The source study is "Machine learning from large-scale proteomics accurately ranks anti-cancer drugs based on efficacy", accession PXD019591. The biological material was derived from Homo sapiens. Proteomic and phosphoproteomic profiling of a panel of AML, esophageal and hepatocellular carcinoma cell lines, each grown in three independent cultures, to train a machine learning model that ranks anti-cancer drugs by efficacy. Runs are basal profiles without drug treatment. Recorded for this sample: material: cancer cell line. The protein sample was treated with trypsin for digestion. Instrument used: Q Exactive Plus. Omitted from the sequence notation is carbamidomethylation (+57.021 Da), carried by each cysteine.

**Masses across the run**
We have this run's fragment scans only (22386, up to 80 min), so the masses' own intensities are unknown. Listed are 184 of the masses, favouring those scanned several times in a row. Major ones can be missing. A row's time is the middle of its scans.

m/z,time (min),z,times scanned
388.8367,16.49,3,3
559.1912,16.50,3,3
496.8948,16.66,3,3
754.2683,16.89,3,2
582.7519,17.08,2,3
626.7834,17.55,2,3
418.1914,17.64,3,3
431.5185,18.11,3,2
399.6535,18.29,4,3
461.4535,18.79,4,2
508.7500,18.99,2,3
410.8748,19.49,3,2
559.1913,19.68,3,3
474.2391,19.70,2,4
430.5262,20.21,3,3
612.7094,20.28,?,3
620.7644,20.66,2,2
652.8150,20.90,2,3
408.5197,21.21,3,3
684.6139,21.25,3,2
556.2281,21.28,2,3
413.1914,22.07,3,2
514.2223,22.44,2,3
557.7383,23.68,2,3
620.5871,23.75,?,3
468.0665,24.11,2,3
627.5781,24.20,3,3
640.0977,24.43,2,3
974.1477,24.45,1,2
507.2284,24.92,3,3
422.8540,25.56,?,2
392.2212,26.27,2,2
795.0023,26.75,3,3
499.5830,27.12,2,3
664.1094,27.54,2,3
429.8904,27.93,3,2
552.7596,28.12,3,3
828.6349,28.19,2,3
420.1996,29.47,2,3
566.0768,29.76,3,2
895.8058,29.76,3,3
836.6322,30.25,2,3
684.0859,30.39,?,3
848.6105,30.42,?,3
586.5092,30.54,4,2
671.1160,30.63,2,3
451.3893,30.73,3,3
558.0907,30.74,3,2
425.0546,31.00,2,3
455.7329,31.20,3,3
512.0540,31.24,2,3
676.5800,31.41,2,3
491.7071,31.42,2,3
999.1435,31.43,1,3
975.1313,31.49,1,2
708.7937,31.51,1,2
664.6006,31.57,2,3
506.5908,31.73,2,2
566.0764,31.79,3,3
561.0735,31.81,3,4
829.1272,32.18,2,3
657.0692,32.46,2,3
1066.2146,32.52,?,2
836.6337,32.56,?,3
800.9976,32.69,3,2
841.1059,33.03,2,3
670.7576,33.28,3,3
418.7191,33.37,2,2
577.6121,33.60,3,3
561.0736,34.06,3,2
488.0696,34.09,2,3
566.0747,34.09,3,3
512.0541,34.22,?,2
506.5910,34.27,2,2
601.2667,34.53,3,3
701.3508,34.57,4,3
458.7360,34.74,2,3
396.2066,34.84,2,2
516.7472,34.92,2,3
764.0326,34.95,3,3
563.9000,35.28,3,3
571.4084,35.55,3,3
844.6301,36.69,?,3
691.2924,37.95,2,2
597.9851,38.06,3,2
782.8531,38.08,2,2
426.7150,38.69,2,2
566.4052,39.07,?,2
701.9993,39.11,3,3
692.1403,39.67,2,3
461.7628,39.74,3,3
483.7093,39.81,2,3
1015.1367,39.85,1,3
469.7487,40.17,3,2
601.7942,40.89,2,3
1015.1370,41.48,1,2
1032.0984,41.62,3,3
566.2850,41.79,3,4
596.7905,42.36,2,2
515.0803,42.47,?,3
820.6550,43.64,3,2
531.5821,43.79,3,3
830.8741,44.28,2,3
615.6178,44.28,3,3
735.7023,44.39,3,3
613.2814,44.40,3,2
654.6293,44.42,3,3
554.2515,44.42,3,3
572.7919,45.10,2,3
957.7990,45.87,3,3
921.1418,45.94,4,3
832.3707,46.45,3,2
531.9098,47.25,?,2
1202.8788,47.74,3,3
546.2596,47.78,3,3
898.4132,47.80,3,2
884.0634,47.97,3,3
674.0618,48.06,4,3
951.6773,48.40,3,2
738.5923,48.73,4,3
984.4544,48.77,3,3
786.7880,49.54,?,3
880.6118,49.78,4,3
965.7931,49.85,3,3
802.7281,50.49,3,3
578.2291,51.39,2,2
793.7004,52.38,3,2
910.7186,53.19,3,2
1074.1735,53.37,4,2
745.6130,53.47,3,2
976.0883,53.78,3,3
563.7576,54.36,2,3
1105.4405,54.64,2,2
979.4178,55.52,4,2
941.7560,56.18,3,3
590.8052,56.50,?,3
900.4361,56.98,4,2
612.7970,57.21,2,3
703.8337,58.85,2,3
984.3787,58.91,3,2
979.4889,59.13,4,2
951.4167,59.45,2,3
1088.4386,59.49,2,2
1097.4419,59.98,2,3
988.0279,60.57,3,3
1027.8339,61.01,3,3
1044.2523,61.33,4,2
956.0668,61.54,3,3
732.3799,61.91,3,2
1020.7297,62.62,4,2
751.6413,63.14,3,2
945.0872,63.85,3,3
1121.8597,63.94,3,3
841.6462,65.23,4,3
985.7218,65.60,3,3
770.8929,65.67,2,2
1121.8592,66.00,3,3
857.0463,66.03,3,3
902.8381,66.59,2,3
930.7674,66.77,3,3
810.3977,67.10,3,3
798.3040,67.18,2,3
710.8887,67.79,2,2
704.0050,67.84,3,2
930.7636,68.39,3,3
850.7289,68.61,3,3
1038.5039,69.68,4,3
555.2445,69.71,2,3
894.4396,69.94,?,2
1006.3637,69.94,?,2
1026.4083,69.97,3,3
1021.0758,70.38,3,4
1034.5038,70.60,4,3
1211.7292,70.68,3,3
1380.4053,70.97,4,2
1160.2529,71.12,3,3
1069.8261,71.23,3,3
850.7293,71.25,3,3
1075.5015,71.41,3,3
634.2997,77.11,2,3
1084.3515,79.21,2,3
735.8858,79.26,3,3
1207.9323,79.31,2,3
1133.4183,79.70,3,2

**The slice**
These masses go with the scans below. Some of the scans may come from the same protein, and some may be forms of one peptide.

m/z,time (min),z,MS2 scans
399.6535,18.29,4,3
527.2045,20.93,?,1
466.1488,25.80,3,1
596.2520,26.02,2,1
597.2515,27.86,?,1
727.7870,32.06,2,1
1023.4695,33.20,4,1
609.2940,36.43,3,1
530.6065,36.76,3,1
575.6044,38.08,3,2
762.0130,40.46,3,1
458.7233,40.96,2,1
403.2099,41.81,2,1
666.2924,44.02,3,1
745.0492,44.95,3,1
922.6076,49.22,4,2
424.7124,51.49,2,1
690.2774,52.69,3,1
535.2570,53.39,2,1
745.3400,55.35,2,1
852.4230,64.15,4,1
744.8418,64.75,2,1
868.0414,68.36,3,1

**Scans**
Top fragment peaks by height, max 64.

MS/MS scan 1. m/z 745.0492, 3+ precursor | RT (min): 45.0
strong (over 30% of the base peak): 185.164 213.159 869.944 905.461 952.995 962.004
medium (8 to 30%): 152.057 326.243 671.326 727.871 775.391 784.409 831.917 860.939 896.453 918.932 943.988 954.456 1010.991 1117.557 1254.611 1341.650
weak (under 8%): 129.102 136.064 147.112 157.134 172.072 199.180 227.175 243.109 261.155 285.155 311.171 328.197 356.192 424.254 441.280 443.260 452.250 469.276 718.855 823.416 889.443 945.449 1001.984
Match: VILAGNLLSHSTQSRDS[+79.9663]INK, low; else VILAGNLLSHSTQS[+79.9663]RDSINK, very low; else VILAGNLLSHS[+79.9663]TQSRDSINK, very low; else VILAGNLLSHST[+79.9663]QSRDSINK, very low
Protein: DNA polymerase delta subunit 2 (POLD2, P49005)
Ion assignments (first sequence):
- y1-H2O, 129.102
- y1, 147.112
- internal GN, 172.072
- a2, 185.164
- internal IL-CO, 199.180
- b2, 213.159
- internal IL, 227.175
- internal AGN, 243.109
- y2, 261.155
- internal GNL, 285.155
- b3, 326.243
- internal LAGN, 356.192
- y4-H3PO4, 443.260
- y12-H3PO4++, 671.326
- y13-H3PO4++, 727.871
- y14-H3PO4++, 784.409
- y16-H3PO4++, 869.944
- y17-H3PO4++, 905.461
- y16++, 918.932
- y17-H2O++, 945.449
- y17++, 954.456
- y18-H3PO4++, 962.004
- y18-H2O++, 1001.984
- y18++, 1010.991
- y10-H3PO4, 1117.557
- y11-H3PO4, 1254.611
- y12-H3PO4, 1341.650

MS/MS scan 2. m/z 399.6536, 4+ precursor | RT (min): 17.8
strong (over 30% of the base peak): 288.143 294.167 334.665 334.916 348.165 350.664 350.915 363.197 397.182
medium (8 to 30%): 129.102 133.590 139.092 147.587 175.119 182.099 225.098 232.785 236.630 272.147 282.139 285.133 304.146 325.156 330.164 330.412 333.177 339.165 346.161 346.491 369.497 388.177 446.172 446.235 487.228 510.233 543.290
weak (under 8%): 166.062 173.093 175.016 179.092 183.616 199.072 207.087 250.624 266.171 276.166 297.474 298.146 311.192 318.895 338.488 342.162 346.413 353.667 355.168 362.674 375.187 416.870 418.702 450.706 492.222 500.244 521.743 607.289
Match: RHS[+79.9663]HSHS[+79.9663]PM[+15.9949]STR, moderate; else RHSHS[+79.9663]HS[+79.9663]PM[+15.9949]STR, very low; else RHS[+79.9663]HS[+79.9663]HSPM[+15.9949]STR, very low
Protein: Transformer-2 protein homolog beta (TRA2B, P62995)
Ion assignments (first sequence):
- b2++, 147.587
- y1, 175.119
- b3-H3PO4++, 182.099
- b4-H3PO4++, 250.624
- a2, 266.171
- y5-CH4SO++, 272.147
- y2, 276.166
- b2, 294.167
- y5++, 304.146
- b6-H3PO4++, 362.674
- y3, 363.197
- b7-H3PO4++, 446.172
- y4-CH4SO, 446.235
- y8-H3PO4++, 450.706
- y4-H2O, 492.222
- b4-H3PO4, 500.244
- y4, 510.233
- y5-CH4SO, 543.290
- y5, 607.289

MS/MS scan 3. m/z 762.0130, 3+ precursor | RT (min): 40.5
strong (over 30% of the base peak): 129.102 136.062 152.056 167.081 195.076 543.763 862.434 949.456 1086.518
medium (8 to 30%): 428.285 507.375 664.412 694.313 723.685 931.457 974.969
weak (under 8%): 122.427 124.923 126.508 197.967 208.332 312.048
Match: AS[+79.9663]PSGQNISYIHSSSESVTPR, high
Protein: SWI/SNF-related matrix-associated actin-dependent regulator of chromatin subfamily A-like protein 1 (SMARCAL1, Q9NZC9)
Ion assignments:
- y10++, 543.763
- y8, 862.434
- y17++, 931.457
- y9, 949.456
- y18++, 974.969
- y10, 1086.518

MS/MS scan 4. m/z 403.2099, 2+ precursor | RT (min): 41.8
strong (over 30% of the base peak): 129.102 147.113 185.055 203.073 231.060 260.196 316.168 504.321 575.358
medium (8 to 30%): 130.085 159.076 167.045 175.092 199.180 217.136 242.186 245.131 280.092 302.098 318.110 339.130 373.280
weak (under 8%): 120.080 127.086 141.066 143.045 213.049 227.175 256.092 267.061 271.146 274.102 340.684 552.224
Match: DDAMLLK, very high
Protein: 60 kDa heat shock protein, mitochondrial (HSPD1, P10809)
Ion assignments:
- y1-H2O, 129.102
- y1-NH3, 130.085
- y1, 147.113
- internal LL-CO, 199.180
- b2-H2O, 213.049
- internal ML-CO, 217.136
- internal LL, 227.175
- b2, 231.060
- y2-H2O, 242.186
- internal ML, 245.131
- y2, 260.196
- a3, 274.102
- b3, 302.098
- internal AML, 316.168
- internal DAM, 318.110
- y3, 373.280
- y4, 504.321
- y5, 575.358

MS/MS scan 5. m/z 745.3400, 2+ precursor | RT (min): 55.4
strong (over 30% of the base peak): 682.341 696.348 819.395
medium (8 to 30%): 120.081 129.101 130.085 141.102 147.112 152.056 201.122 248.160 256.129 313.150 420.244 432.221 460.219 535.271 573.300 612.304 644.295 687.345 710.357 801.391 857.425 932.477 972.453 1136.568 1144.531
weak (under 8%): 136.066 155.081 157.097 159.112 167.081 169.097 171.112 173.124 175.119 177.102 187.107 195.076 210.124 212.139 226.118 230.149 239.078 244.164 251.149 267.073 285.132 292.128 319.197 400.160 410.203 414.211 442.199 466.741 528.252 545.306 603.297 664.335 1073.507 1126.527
Match: S[+79.9663]VSGFLHFDTATK, moderate; else SVS[+79.9663]GFLHFDTATK, very low
Protein: Nuclear pore complex protein Nup205 (NUP205, Q92621)
Ion assignments (first sequence):
- immonium F, 120.081
- y1-H2O, 129.101
- y1-NH3, 130.085
- y1, 147.112
- internal VS-CO, 159.112
- b2-H3PO4, 169.097
- internal VS, 187.107
- y2-H2O, 230.149
- a2, 239.078
- y2, 248.160
- internal LH, 251.149
- b3-H3PO4, 256.129
- b2, 267.073
- internal HF, 285.132
- internal SGF, 292.128
- b4-H3PO4, 313.150
- y3, 319.197
- internal HFD, 400.160
- y7++, 410.203
- y4, 420.244
- b5-H3PO4, 460.219
- y8++, 466.741
- y5, 535.271
- b6-H3PO4, 573.300
- y11-H2O++, 603.297
- y11++, 612.304
- y6-H2O, 664.335
- y6, 682.341
- parent-H3PO4++, 696.348
- b7-H3PO4, 710.357
- y7-H2O, 801.391
- y7, 819.395
- b8-H3PO4, 857.425
- y8, 932.477
- b9-H3PO4, 972.453
- b10-H3PO4, 1073.507
- y10, 1136.568
- b11-H3PO4, 1144.531

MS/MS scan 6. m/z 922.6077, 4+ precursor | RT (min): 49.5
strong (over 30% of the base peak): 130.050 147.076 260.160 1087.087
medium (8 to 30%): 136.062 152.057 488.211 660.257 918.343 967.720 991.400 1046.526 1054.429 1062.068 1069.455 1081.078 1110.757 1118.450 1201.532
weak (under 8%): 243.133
Match: TRDDGDEEGLLTHS[+79.9663]EEELEHSQDT[+79.9663]DADDGALQ, very low; else TRDDGDEEGLLTHS[+79.9663]EEELEHS[+79.9663]QDTDADDGALQ, very low; else TRDDGDEEGLLT[+79.9663]HSEEELEHSQDT[+79.9663]DADDGALQ, very low; else TRDDGDEEGLLT[+79.9663]HSEEELEHS[+79.9663]QDTDADDGALQ, very low
Protein: RNA-binding protein Raly (RALY, Q9UKM9), if the peptide is right
Ion assignments (first sequence):
- y1-NH3, 130.050
- y1, 147.076
- y2-NH3, 243.133
- y2, 260.160
- b4, 488.211
- b6, 660.257
- b8, 918.343
- b19-H3PO4++, 1069.455
- b19++, 1118.450
- b11, 1201.532

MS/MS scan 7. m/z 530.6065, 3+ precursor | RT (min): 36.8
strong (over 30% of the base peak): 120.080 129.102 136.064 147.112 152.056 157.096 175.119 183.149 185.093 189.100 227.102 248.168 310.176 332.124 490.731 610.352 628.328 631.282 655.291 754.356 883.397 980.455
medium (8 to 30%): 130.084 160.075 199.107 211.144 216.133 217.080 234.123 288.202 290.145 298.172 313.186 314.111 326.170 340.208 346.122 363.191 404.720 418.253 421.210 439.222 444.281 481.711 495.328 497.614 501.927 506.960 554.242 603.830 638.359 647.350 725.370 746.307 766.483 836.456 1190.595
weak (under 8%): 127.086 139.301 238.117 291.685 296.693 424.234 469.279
Match: SPSKPLPEVTDEYK, very high
Protein: Lupus La protein (SSB, P05455)
Ion assignments:
- y1-H2O, 129.102
- y1-NH3, 130.084
- y1, 147.112
- a2, 157.096
- b2, 185.093
- y2, 310.176
- internal PSK, 313.186
- internal PEV, 326.170
- internal TDE, 346.122
- y3-H2O, 421.210
- y3, 439.222
- y8++, 490.731
- y4, 554.242
- b6, 610.352
- y5, 655.291
- y6, 754.356
- b8, 836.456
- y7, 883.397
- y8, 980.455
- y10, 1190.595

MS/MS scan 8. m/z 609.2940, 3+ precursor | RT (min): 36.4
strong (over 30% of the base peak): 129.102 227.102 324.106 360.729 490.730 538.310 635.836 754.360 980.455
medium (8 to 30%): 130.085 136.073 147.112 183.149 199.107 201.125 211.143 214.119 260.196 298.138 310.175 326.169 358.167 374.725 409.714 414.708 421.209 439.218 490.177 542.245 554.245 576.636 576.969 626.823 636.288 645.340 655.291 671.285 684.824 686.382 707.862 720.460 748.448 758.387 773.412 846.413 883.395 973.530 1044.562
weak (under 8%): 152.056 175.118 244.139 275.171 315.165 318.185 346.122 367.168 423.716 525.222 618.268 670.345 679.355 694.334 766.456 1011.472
Against scan 7, the neutral mass is about 236.06 Da heavier. Shared peaks include scan 7's y2, y3, y4, y5, y6, y7, y8 and y8++. Shifted by that mass: scan 7's b6 to 846.413 (b7 here).
Match: RS[+79.9663]PSKPLPEVTDEYK, moderate; else RSPS[+79.9663]KPLPEVTDEYK, very low
Protein: Lupus La protein (SSB, P05455)
Ion assignments (first sequence):
- y1-H2O, 129.102
- y1-NH3, 130.085
- immonium Y, 136.073
- y1, 147.112
- internal PL-CO, 183.149
- internal PE-CO, 199.107
- internal PL, 211.143
- internal PE, 227.102
- y2, 310.175
- b6-H3PO4++, 318.185
- b2, 324.106
- internal PEV, 326.169
- internal TDE, 346.122
- b6-H2O++, 358.167
- b6++, 367.168
- b7-H3PO4++, 374.725
- b7-H2O++, 414.708
- y3-H2O, 421.209
- b7++, 423.716
- y3, 439.218
- b4-H2O, 490.177
- y8++, 490.730
- b5-H3PO4, 538.310
- internal PEVTD, 542.245
- y4, 554.245
- parent-H3PO4+++, 576.636
- parent-H3PO4+++ isotope, 576.969
- b5-H2O, 618.268
- b5, 636.288
- b12-H3PO4++, 645.340
- y5, 655.291
- internal PEVTDE, 671.285
- b12++, 694.334
- b7-H3PO4, 748.448
- y6, 754.360
- b7, 846.413
- y7, 883.395
- y8, 980.455

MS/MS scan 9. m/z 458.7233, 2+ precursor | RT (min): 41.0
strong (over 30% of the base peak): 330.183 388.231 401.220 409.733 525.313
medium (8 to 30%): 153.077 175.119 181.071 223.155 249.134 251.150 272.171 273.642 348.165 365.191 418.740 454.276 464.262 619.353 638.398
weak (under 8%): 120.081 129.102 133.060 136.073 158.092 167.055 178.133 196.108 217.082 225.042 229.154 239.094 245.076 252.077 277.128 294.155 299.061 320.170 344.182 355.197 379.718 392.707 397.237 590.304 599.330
Match: HLNS[+79.9663]LPR, high
Protein: Centrosomal protein of 152 kDa (CEP152, O94986) (or a close relative)
Ion assignments:
- y1-NH3, 158.092
- y1, 175.119
- a2, 223.155
- b2, 251.150
- y2, 272.171
- b3-NH3, 348.165
- b3, 365.191
- parent-H3PO4++, 409.733
- y4-H3PO4, 454.276

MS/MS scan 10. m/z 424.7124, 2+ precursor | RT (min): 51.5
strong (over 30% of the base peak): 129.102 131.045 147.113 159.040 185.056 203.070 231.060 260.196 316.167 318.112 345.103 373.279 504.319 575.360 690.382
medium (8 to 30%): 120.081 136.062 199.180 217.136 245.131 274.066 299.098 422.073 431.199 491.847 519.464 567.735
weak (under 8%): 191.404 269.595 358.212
Against scan 4, this peptide measures about 43.00 Da heavier. Shared peaks include that scan's y1, y2, y3, y4 and y5. Moved by the same mass: that scan's b2 to 274.066, b3 to 345.103.
Match: [+43.0058]-DDAMLLK, high
Protein: 60 kDa heat shock protein, mitochondrial (HSPD1, P10809)
Ion assignments:
- y1-H2O, 129.102
- a1, 131.045
- y1, 147.113
- b1, 159.040
- internal ML-CO, 217.136
- internal ML, 245.131
- y2, 260.196
- b2, 274.066
- internal AML, 316.167
- internal DAM, 318.112
- b3, 345.103
- y3, 373.279
- y4, 504.319
- y5, 575.360
- y6, 690.382

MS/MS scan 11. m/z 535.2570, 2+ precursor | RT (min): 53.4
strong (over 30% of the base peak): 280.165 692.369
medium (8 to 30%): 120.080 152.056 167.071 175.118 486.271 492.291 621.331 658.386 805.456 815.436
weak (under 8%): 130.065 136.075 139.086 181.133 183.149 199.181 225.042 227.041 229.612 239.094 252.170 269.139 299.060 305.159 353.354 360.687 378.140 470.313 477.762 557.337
Match: S[+79.9663]PIAEAVFR, very high
Protein: Low molecular weight phosphotyrosine protein phosphatase (ACP1, P24666)
Ion assignments:
- immonium F, 120.080
- y1, 175.118
- b3-H3PO4, 280.165
- y2-NH3, 305.159
- b3, 378.140
- parent-H3PO4++, 486.271
- y4, 492.291
- y5, 621.331
- y6, 692.369
- y7, 805.456

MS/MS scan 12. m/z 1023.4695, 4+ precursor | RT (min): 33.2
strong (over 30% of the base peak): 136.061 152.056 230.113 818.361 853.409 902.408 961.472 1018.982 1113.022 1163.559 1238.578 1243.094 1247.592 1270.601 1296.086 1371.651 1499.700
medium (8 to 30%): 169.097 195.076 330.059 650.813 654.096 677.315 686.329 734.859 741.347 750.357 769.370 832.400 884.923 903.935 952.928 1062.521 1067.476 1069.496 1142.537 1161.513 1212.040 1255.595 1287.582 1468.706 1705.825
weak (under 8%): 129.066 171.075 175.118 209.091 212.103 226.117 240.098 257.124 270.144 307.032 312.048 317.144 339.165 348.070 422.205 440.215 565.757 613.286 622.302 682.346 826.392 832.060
Match: TQSEESRPQSLQQPATSTTETPAS[+79.9663]PAHTTPQTQSTSGR, high
Protein: Cyclic AMP-dependent transcription factor ATF-2 (ATF2, P15336)
Ion assignments:
- internal PA, 169.097
- y1, 175.118
- b2-H2O, 212.103
- internal PQ, 226.117
- b2, 230.113
- internal QQ, 257.124
- internal PAT, 270.144
- b3, 317.144
- b10++, 565.757
- b11-H2O++, 613.286
- b11++, 622.302
- y12++, 650.813
- b12-H2O++, 677.315
- b12++, 686.329
- y14++, 734.859
- b13-H2O++, 741.347
- b13++, 750.357
- y15-H3PO4++, 769.370
- b7, 818.361
- y17-H3PO4++, 853.409
- b16++, 884.923
- y17++, 902.408
- y18-H3PO4++, 903.935
- y18++, 952.928
- y9, 961.472
- parent-H2O++++, 1018.982
- y10, 1062.521
- y21-H3PO4++, 1069.496
- y22-H3PO4++, 1113.022
- y11, 1163.559
- y25-H3PO4++, 1247.592
- y25-H2O++, 1287.582
- b12, 1371.651
- y14, 1468.706
- b13, 1499.700
- y17-H3PO4, 1705.825

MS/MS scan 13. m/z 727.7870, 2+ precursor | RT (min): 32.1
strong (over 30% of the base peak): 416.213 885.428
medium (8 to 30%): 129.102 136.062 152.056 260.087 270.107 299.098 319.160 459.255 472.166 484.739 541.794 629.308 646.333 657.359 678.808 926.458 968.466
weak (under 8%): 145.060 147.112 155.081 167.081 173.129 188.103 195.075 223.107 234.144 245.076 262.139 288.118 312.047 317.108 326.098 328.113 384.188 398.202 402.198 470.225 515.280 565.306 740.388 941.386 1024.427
Match: SGDET[+79.9663]PGSEVPGDK, very high
Protein: Heterogeneous nuclear ribonucleoprotein U-like protein 2 (HNRNPUL2, Q1KMD3)
Ion assignments:
- y1-H2O, 129.102
- b2, 145.060
- y1, 147.112
- internal PG, 155.081
- internal DE, 245.076
- b3, 260.087
- y2, 262.139
- internal PGD, 270.107
- y3, 319.160
- y4-H2O, 398.202
- y4, 416.213
- internal PGSEV, 470.225
- b5-H3PO4, 472.166
- y10-H3PO4++, 484.739
- y5, 515.280
- y9, 885.428
- b10-H3PO4, 941.386
- y10-H3PO4, 968.466

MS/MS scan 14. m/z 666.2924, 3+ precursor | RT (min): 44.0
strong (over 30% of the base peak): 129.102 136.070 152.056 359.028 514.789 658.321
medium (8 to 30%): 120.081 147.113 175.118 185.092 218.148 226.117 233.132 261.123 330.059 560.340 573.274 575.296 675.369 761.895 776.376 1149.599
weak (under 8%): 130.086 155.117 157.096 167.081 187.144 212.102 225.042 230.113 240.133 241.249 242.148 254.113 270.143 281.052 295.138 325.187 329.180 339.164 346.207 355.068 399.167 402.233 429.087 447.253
Match: YPSS[+79.9663]ISSS[+79.9663]PQKDLTQAK, very low; else YPSSIS[+79.9663]SS[+79.9663]PQKDLTQAK, very low; else YPSS[+79.9663]ISS[+79.9663]SPQKDLTQAK, very low; else YPSS[+79.9663]IS[+79.9663]SSPQKDLTQAK, very low
Protein: Ubiquitin-associated protein 2-like (UBAP2L, Q14157), if the peptide is right
Ion assignments (first sequence):
- y1-H2O, 129.102
- y1-NH3, 130.086
- y1, 147.113
- y2, 218.148
- a2, 233.132
- b2, 261.123
- y3-NH3, 329.180
- y3, 346.207
- y7++, 402.233
- y4, 447.253
- y9++, 514.789
- y5, 560.340
- y6, 675.369
- y14-H3PO4++, 776.376

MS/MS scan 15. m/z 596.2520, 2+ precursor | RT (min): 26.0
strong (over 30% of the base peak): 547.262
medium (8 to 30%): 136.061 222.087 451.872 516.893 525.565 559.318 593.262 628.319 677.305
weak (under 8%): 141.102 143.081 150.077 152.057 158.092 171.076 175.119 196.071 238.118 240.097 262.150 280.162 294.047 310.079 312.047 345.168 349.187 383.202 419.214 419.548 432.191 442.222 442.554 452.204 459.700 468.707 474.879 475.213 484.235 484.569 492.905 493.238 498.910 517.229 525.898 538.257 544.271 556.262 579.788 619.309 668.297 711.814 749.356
Match: MGRPT[+79.9663]YGSSR, low; else MGRPTYGS[+79.9663]SR, very low
Protein: Transformer-2 protein homolog beta (TRA2B, P62995), if the peptide is right
Ion assignments (first sequence):
- y1-NH3, 158.092
- y1, 175.119
- y2, 262.150
- b3, 345.168
- b4, 442.222
- parent-H3PO4++, 547.262
- y7-H3PO4, 749.356

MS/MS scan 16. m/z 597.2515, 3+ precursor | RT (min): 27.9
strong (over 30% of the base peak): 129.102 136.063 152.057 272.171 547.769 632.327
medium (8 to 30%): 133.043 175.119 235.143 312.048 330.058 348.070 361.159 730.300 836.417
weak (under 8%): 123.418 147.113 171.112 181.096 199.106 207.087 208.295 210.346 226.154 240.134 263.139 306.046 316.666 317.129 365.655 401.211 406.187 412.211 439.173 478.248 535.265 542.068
Match: KPEEM[+15.9949]PTACPGHS[+79.9663]PR, very high
Protein: SWI/SNF-related matrix-associated actin-dependent regulator of chromatin subfamily A-like protein 1 (SMARCAL1, Q9NZC9)
Ion assignments:
- immonium C(cam), 133.043
- y1, 175.119
- b2, 226.154
- y2, 272.171
- y6-H3PO4++, 316.666
- y5++, 317.129
- y6++, 365.655
- b7-H2O++, 406.187
- y3, 439.173
- y4-H3PO4, 478.248
- y6-H3PO4, 632.327
- y6, 730.300
- b8-CH4SO, 836.417

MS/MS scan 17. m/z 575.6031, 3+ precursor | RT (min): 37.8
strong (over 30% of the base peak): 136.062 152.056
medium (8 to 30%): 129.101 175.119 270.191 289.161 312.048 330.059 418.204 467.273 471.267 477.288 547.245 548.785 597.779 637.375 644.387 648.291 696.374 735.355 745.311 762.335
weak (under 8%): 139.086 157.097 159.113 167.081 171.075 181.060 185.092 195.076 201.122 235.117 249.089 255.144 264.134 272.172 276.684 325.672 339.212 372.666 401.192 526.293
Match: RLS[+79.9663]QIGVENTEENR, very high
Protein: Fructose-bisphosphate aldolase C (ALDOC, P09972)
Ion assignments:
- y1, 175.119
- b2, 270.191
- y2, 289.161
- b3-H3PO4, 339.212
- y6-H2O++, 372.666
- y3, 418.204
- b4-H3PO4, 467.273
- y4, 547.245
- b6-H3PO4, 637.375
- y5, 648.291
- b6, 735.355
- y6-NH3, 745.311
- y6, 762.335

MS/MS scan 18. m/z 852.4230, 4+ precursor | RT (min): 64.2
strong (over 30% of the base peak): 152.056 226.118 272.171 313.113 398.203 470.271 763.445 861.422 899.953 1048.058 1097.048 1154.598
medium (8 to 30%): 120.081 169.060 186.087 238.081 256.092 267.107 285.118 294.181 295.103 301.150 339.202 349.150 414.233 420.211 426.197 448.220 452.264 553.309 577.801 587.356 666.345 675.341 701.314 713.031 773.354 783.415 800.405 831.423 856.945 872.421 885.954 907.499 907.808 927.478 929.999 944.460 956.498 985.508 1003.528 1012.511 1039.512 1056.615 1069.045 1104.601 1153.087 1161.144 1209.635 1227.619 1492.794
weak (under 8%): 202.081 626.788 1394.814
Match: QGSGLFSNVLISGHGPGAHPQLPLT[+79.9663]PLT[+79.9663]PTPR, high
Protein: Transcriptional-regulating factor 1 (TRERF1, Q96PN7)
Ion assignments:
- immonium F, 120.081
- b2-NH3, 169.060
- b2, 186.087
- internal SN, 202.081
- internal PQ, 226.118
- b3-NH3, 256.092
- y2, 272.171
- internal LT[+79.9663], 295.103
- internal SNV, 301.150
- b4-NH3, 313.113
- internal PQL, 339.202
- internal FSN, 349.150
- internal SNVL, 414.233
- b5-NH3, 426.197
- internal FSNV, 448.220
- y4-H2O, 452.264
- y4, 470.271
- y5-H3PO4, 553.309
- y10-H3PO4++, 577.801
- y10++, 626.788
- y7-H3PO4, 763.445
- b8-H2O, 773.354
- b18-H2O++, 831.423
- y7, 861.422
- b9-H2O, 872.421
- y8-H3PO4, 944.460
- y18-H3PO4++, 956.498
- b10-H2O, 985.508
- b10, 1003.528
- b21-H2O++, 1012.511
- b22-H2O++, 1069.045
- y21-H3PO4++, 1097.048
- y10-H3PO4, 1154.598
- y13-H3PO4, 1492.794

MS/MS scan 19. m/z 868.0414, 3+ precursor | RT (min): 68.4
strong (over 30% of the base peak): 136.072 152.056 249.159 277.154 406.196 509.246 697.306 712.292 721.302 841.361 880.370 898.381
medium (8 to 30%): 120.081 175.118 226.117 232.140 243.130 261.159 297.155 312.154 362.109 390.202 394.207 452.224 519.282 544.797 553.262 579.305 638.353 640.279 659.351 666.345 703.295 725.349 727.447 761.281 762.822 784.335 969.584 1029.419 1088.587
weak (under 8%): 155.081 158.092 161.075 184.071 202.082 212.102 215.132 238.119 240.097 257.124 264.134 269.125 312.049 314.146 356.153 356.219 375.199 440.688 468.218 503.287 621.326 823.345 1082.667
Match: YIELFLNSTPGGGS[+79.9663]GMGGSGMGGYGR, high; else YIELFLNST[+79.9663]PGGGSGMGGSGMGGYGR, very low
Protein: Heterogeneous nuclear ribonucleoprotein H3 (HNRNPH3, P31942)
Ion assignments (first sequence):
- immonium F, 120.081
- internal PG, 155.081
- y1-NH3, 158.092
- y1, 175.118
- internal NS-H2O, 184.071
- internal NS, 202.082
- internal PGG, 212.102
- y2, 232.140
- a2, 249.159
- internal LF, 261.159
- internal PGGG, 269.125
- b2, 277.154
- internal IEL, 356.219
- internal FLN, 375.199
- internal ELF, 390.202
- b3, 406.196
- y10-H2O++, 440.688
- y4, 452.224
- internal IELF, 503.287
- y5, 509.246
- b4, 519.282
- a5, 638.353
- y6, 640.279
- b5, 666.345
- y7, 697.306
- y17-H3PO4++, 712.292
- y17++, 761.281
- y18-H3PO4++, 762.822
- y8, 784.335
- y9-H2O, 823.345
- y9, 841.361
- y10-H2O, 880.370
- y10, 898.381
- y11, 1029.419

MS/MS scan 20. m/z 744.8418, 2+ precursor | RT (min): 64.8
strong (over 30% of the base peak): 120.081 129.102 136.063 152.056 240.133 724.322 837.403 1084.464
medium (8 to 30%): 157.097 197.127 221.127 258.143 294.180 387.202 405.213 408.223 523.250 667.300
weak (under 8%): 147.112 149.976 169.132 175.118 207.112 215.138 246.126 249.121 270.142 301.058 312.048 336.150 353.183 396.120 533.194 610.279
Match: no reliable match

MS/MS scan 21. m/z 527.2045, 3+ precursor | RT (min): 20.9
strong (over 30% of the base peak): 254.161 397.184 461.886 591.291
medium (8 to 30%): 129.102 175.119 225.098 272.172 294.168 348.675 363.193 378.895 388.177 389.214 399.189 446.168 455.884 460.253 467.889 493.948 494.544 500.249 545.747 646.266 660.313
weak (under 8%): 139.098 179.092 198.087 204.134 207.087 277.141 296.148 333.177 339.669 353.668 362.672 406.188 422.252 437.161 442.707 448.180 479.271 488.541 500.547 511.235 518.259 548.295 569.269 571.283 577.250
Match: RHS[+79.9663]HSHS[+79.9663]PMSTR, moderate; else RHSHS[+79.9663]HS[+79.9663]PMSTR, very low
Protein: Transformer-2 protein homolog beta (TRA2B, P62995)
Ion assignments (first sequence):
- y1, 175.119
- b2-NH3, 277.141
- b2, 294.168
- y5++, 296.148
- b6-H3PO4++, 362.672
- y3, 363.193
- y7-H3PO4++, 399.189
- y8-H3PO4++, 442.707
- b7-H3PO4++, 446.168
- y7++, 448.180
- parent-H3PO4+++, 494.544
- b4-H3PO4, 500.249
- y9-H3PO4++, 511.235
- y5, 591.291
- y6-H3PO4, 660.313

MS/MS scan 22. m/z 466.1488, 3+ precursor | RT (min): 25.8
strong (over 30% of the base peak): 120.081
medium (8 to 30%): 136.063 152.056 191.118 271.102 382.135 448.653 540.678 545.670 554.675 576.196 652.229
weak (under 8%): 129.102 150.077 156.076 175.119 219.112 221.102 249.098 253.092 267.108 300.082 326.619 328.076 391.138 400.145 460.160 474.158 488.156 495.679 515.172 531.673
Match: FAS[+79.9663]DDEHDEHD, very high
Protein: Lupus La protein (SSB, P05455)
Ion assignments:
- immonium F, 120.081
- a2, 191.118
- b2, 219.112
- internal EH-H2O, 249.098
- y2-H2O, 253.092
- internal EH, 267.108
- y2, 271.102
- y5++, 326.619
- y3-H2O, 382.135
- y6++, 391.138
- y3, 400.145
- y7++, 448.653
- y4, 515.172
- y9-H3PO4++, 540.678
- y10-H3PO4++, 576.196
- y5, 652.229

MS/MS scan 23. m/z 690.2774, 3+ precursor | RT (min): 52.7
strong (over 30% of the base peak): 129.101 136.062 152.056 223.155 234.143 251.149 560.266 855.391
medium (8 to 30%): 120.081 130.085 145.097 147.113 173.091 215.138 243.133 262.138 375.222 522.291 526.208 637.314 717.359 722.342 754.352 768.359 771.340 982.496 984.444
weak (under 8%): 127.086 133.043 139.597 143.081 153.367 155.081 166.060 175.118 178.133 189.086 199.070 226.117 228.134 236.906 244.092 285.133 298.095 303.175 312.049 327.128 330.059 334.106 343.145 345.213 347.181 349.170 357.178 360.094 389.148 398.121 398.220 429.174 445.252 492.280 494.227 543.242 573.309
Match: ATSSHFS[+79.9663]ASEESMDFLDK, low; else ATSSHFSAS[+79.9663]EESMDFLDK, very low; else ATSS[+79.9663]HFSASEESMDFLDK, very low; else ATS[+79.9663]SHFSASEESMDFLDK, very low
Protein: MYND-type zinc finger-containing chromatin reader ZMYND8 (ZMYND8, Q9ULU4)
Ion assignments (first sequence):
- immonium F, 120.081
- y1-H2O, 129.101
- y1-NH3, 130.085
- a2, 145.097
- y1, 147.113
- b2-H2O, 155.081
- b2, 173.091
- y2, 262.138
- internal SMD, 334.106
- y3, 375.222
- y4, 522.291
- y5, 637.314
- y6, 768.359
- b8-H3PO4, 771.340
- y7, 855.391
Further peaks fit a co-eluting peptide: HLNEIDLFHCIDPNDSK (3+, m/z 689.66): y2 234.143, b2 251.149, y3 349.170, y5 560.266, b6 722.342, b8 982.496

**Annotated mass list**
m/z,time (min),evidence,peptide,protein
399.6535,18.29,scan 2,RHS[+79.9663]HSHS[+79.9663]PM[+15.9949]STR (site uncertain),TRA2B
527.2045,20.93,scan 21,RHS[+79.9663]HSHS[+79.9663]PMSTR (site uncertain),TRA2B
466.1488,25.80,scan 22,FAS[+79.9663]DDEHDEHD,SSB
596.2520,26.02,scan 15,MGRPT[+79.9663]YGSSR (only a guess),"TRA2B, if the peptide is right"
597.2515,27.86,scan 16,KPEEM[+15.9949]PTACPGHS[+79.9663]PR,SMARCAL1
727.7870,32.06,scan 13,SGDET[+79.9663]PGSEVPGDK,HNRNPUL2
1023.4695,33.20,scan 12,TQSEESRPQSLQQPATSTTETPAS[+79.9663]PAHTTPQTQSTSGR,ATF2
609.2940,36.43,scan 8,RS[+79.9663]PSKPLPEVTDEYK (site uncertain),SSB
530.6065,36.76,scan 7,SPSKPLPEVTDEYK,SSB
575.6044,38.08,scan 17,RLS[+79.9663]QIGVENTEENR,ALDOC
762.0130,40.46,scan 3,AS[+79.9663]PSGQNISYIHSSSESVTPR,SMARCAL1
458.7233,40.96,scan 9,HLNS[+79.9663]LPR,CEP152 (or a close relative)
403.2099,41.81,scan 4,DDAMLLK,HSPD1
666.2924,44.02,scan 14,YPSS[+79.9663]ISSS[+79.9663]PQKDLTQAK (only a guess),"UBAP2L, if the peptide is right"
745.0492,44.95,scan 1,VILAGNLLSHSTQSRDS[+79.9663]INK (site uncertain),POLD2
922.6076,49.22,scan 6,TRDDGDEEGLLTHS[+79.9663]EEELEHSQDT[+79.9663]DADDGALQ (only a guess),"RALY, if the peptide is right"
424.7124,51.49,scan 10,[+43.0058]-DDAMLLK,HSPD1
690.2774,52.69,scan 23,ATSSHFS[+79.9663]ASEESMDFLDK (site uncertain),ZMYND8
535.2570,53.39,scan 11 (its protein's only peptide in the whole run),S[+79.9663]PIAEAVFR,ACP1 (rests on one peptide)
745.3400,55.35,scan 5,S[+79.9663]VSGFLHFDTATK (site uncertain),NUP205
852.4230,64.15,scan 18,QGSGLFSNVLISGHGPGAHPQLPLT[+79.9663]PLT[+79.9663]PTPR,TRERF1
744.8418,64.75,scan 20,unassigned,-
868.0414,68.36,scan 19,YIELFLNSTPGGGS[+79.9663]GMGGSGMGGYGR (site uncertain),HNRNPH3

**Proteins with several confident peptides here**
- Scans 3 and 16: 2 peptides of SWI/SNF-related matrix-associated actin-dependent regulator of chromatin subfamily A-like protein 1 (SMARCAL1, Q9NZC9). These scans cover residues 100-114 and 197-217 of its 954 residues.
- Scans 7, 8 and 22: 3 peptides of Lupus La protein (SSB, P05455). These scans cover residues 91-105 and 364-374 of its 408 residues.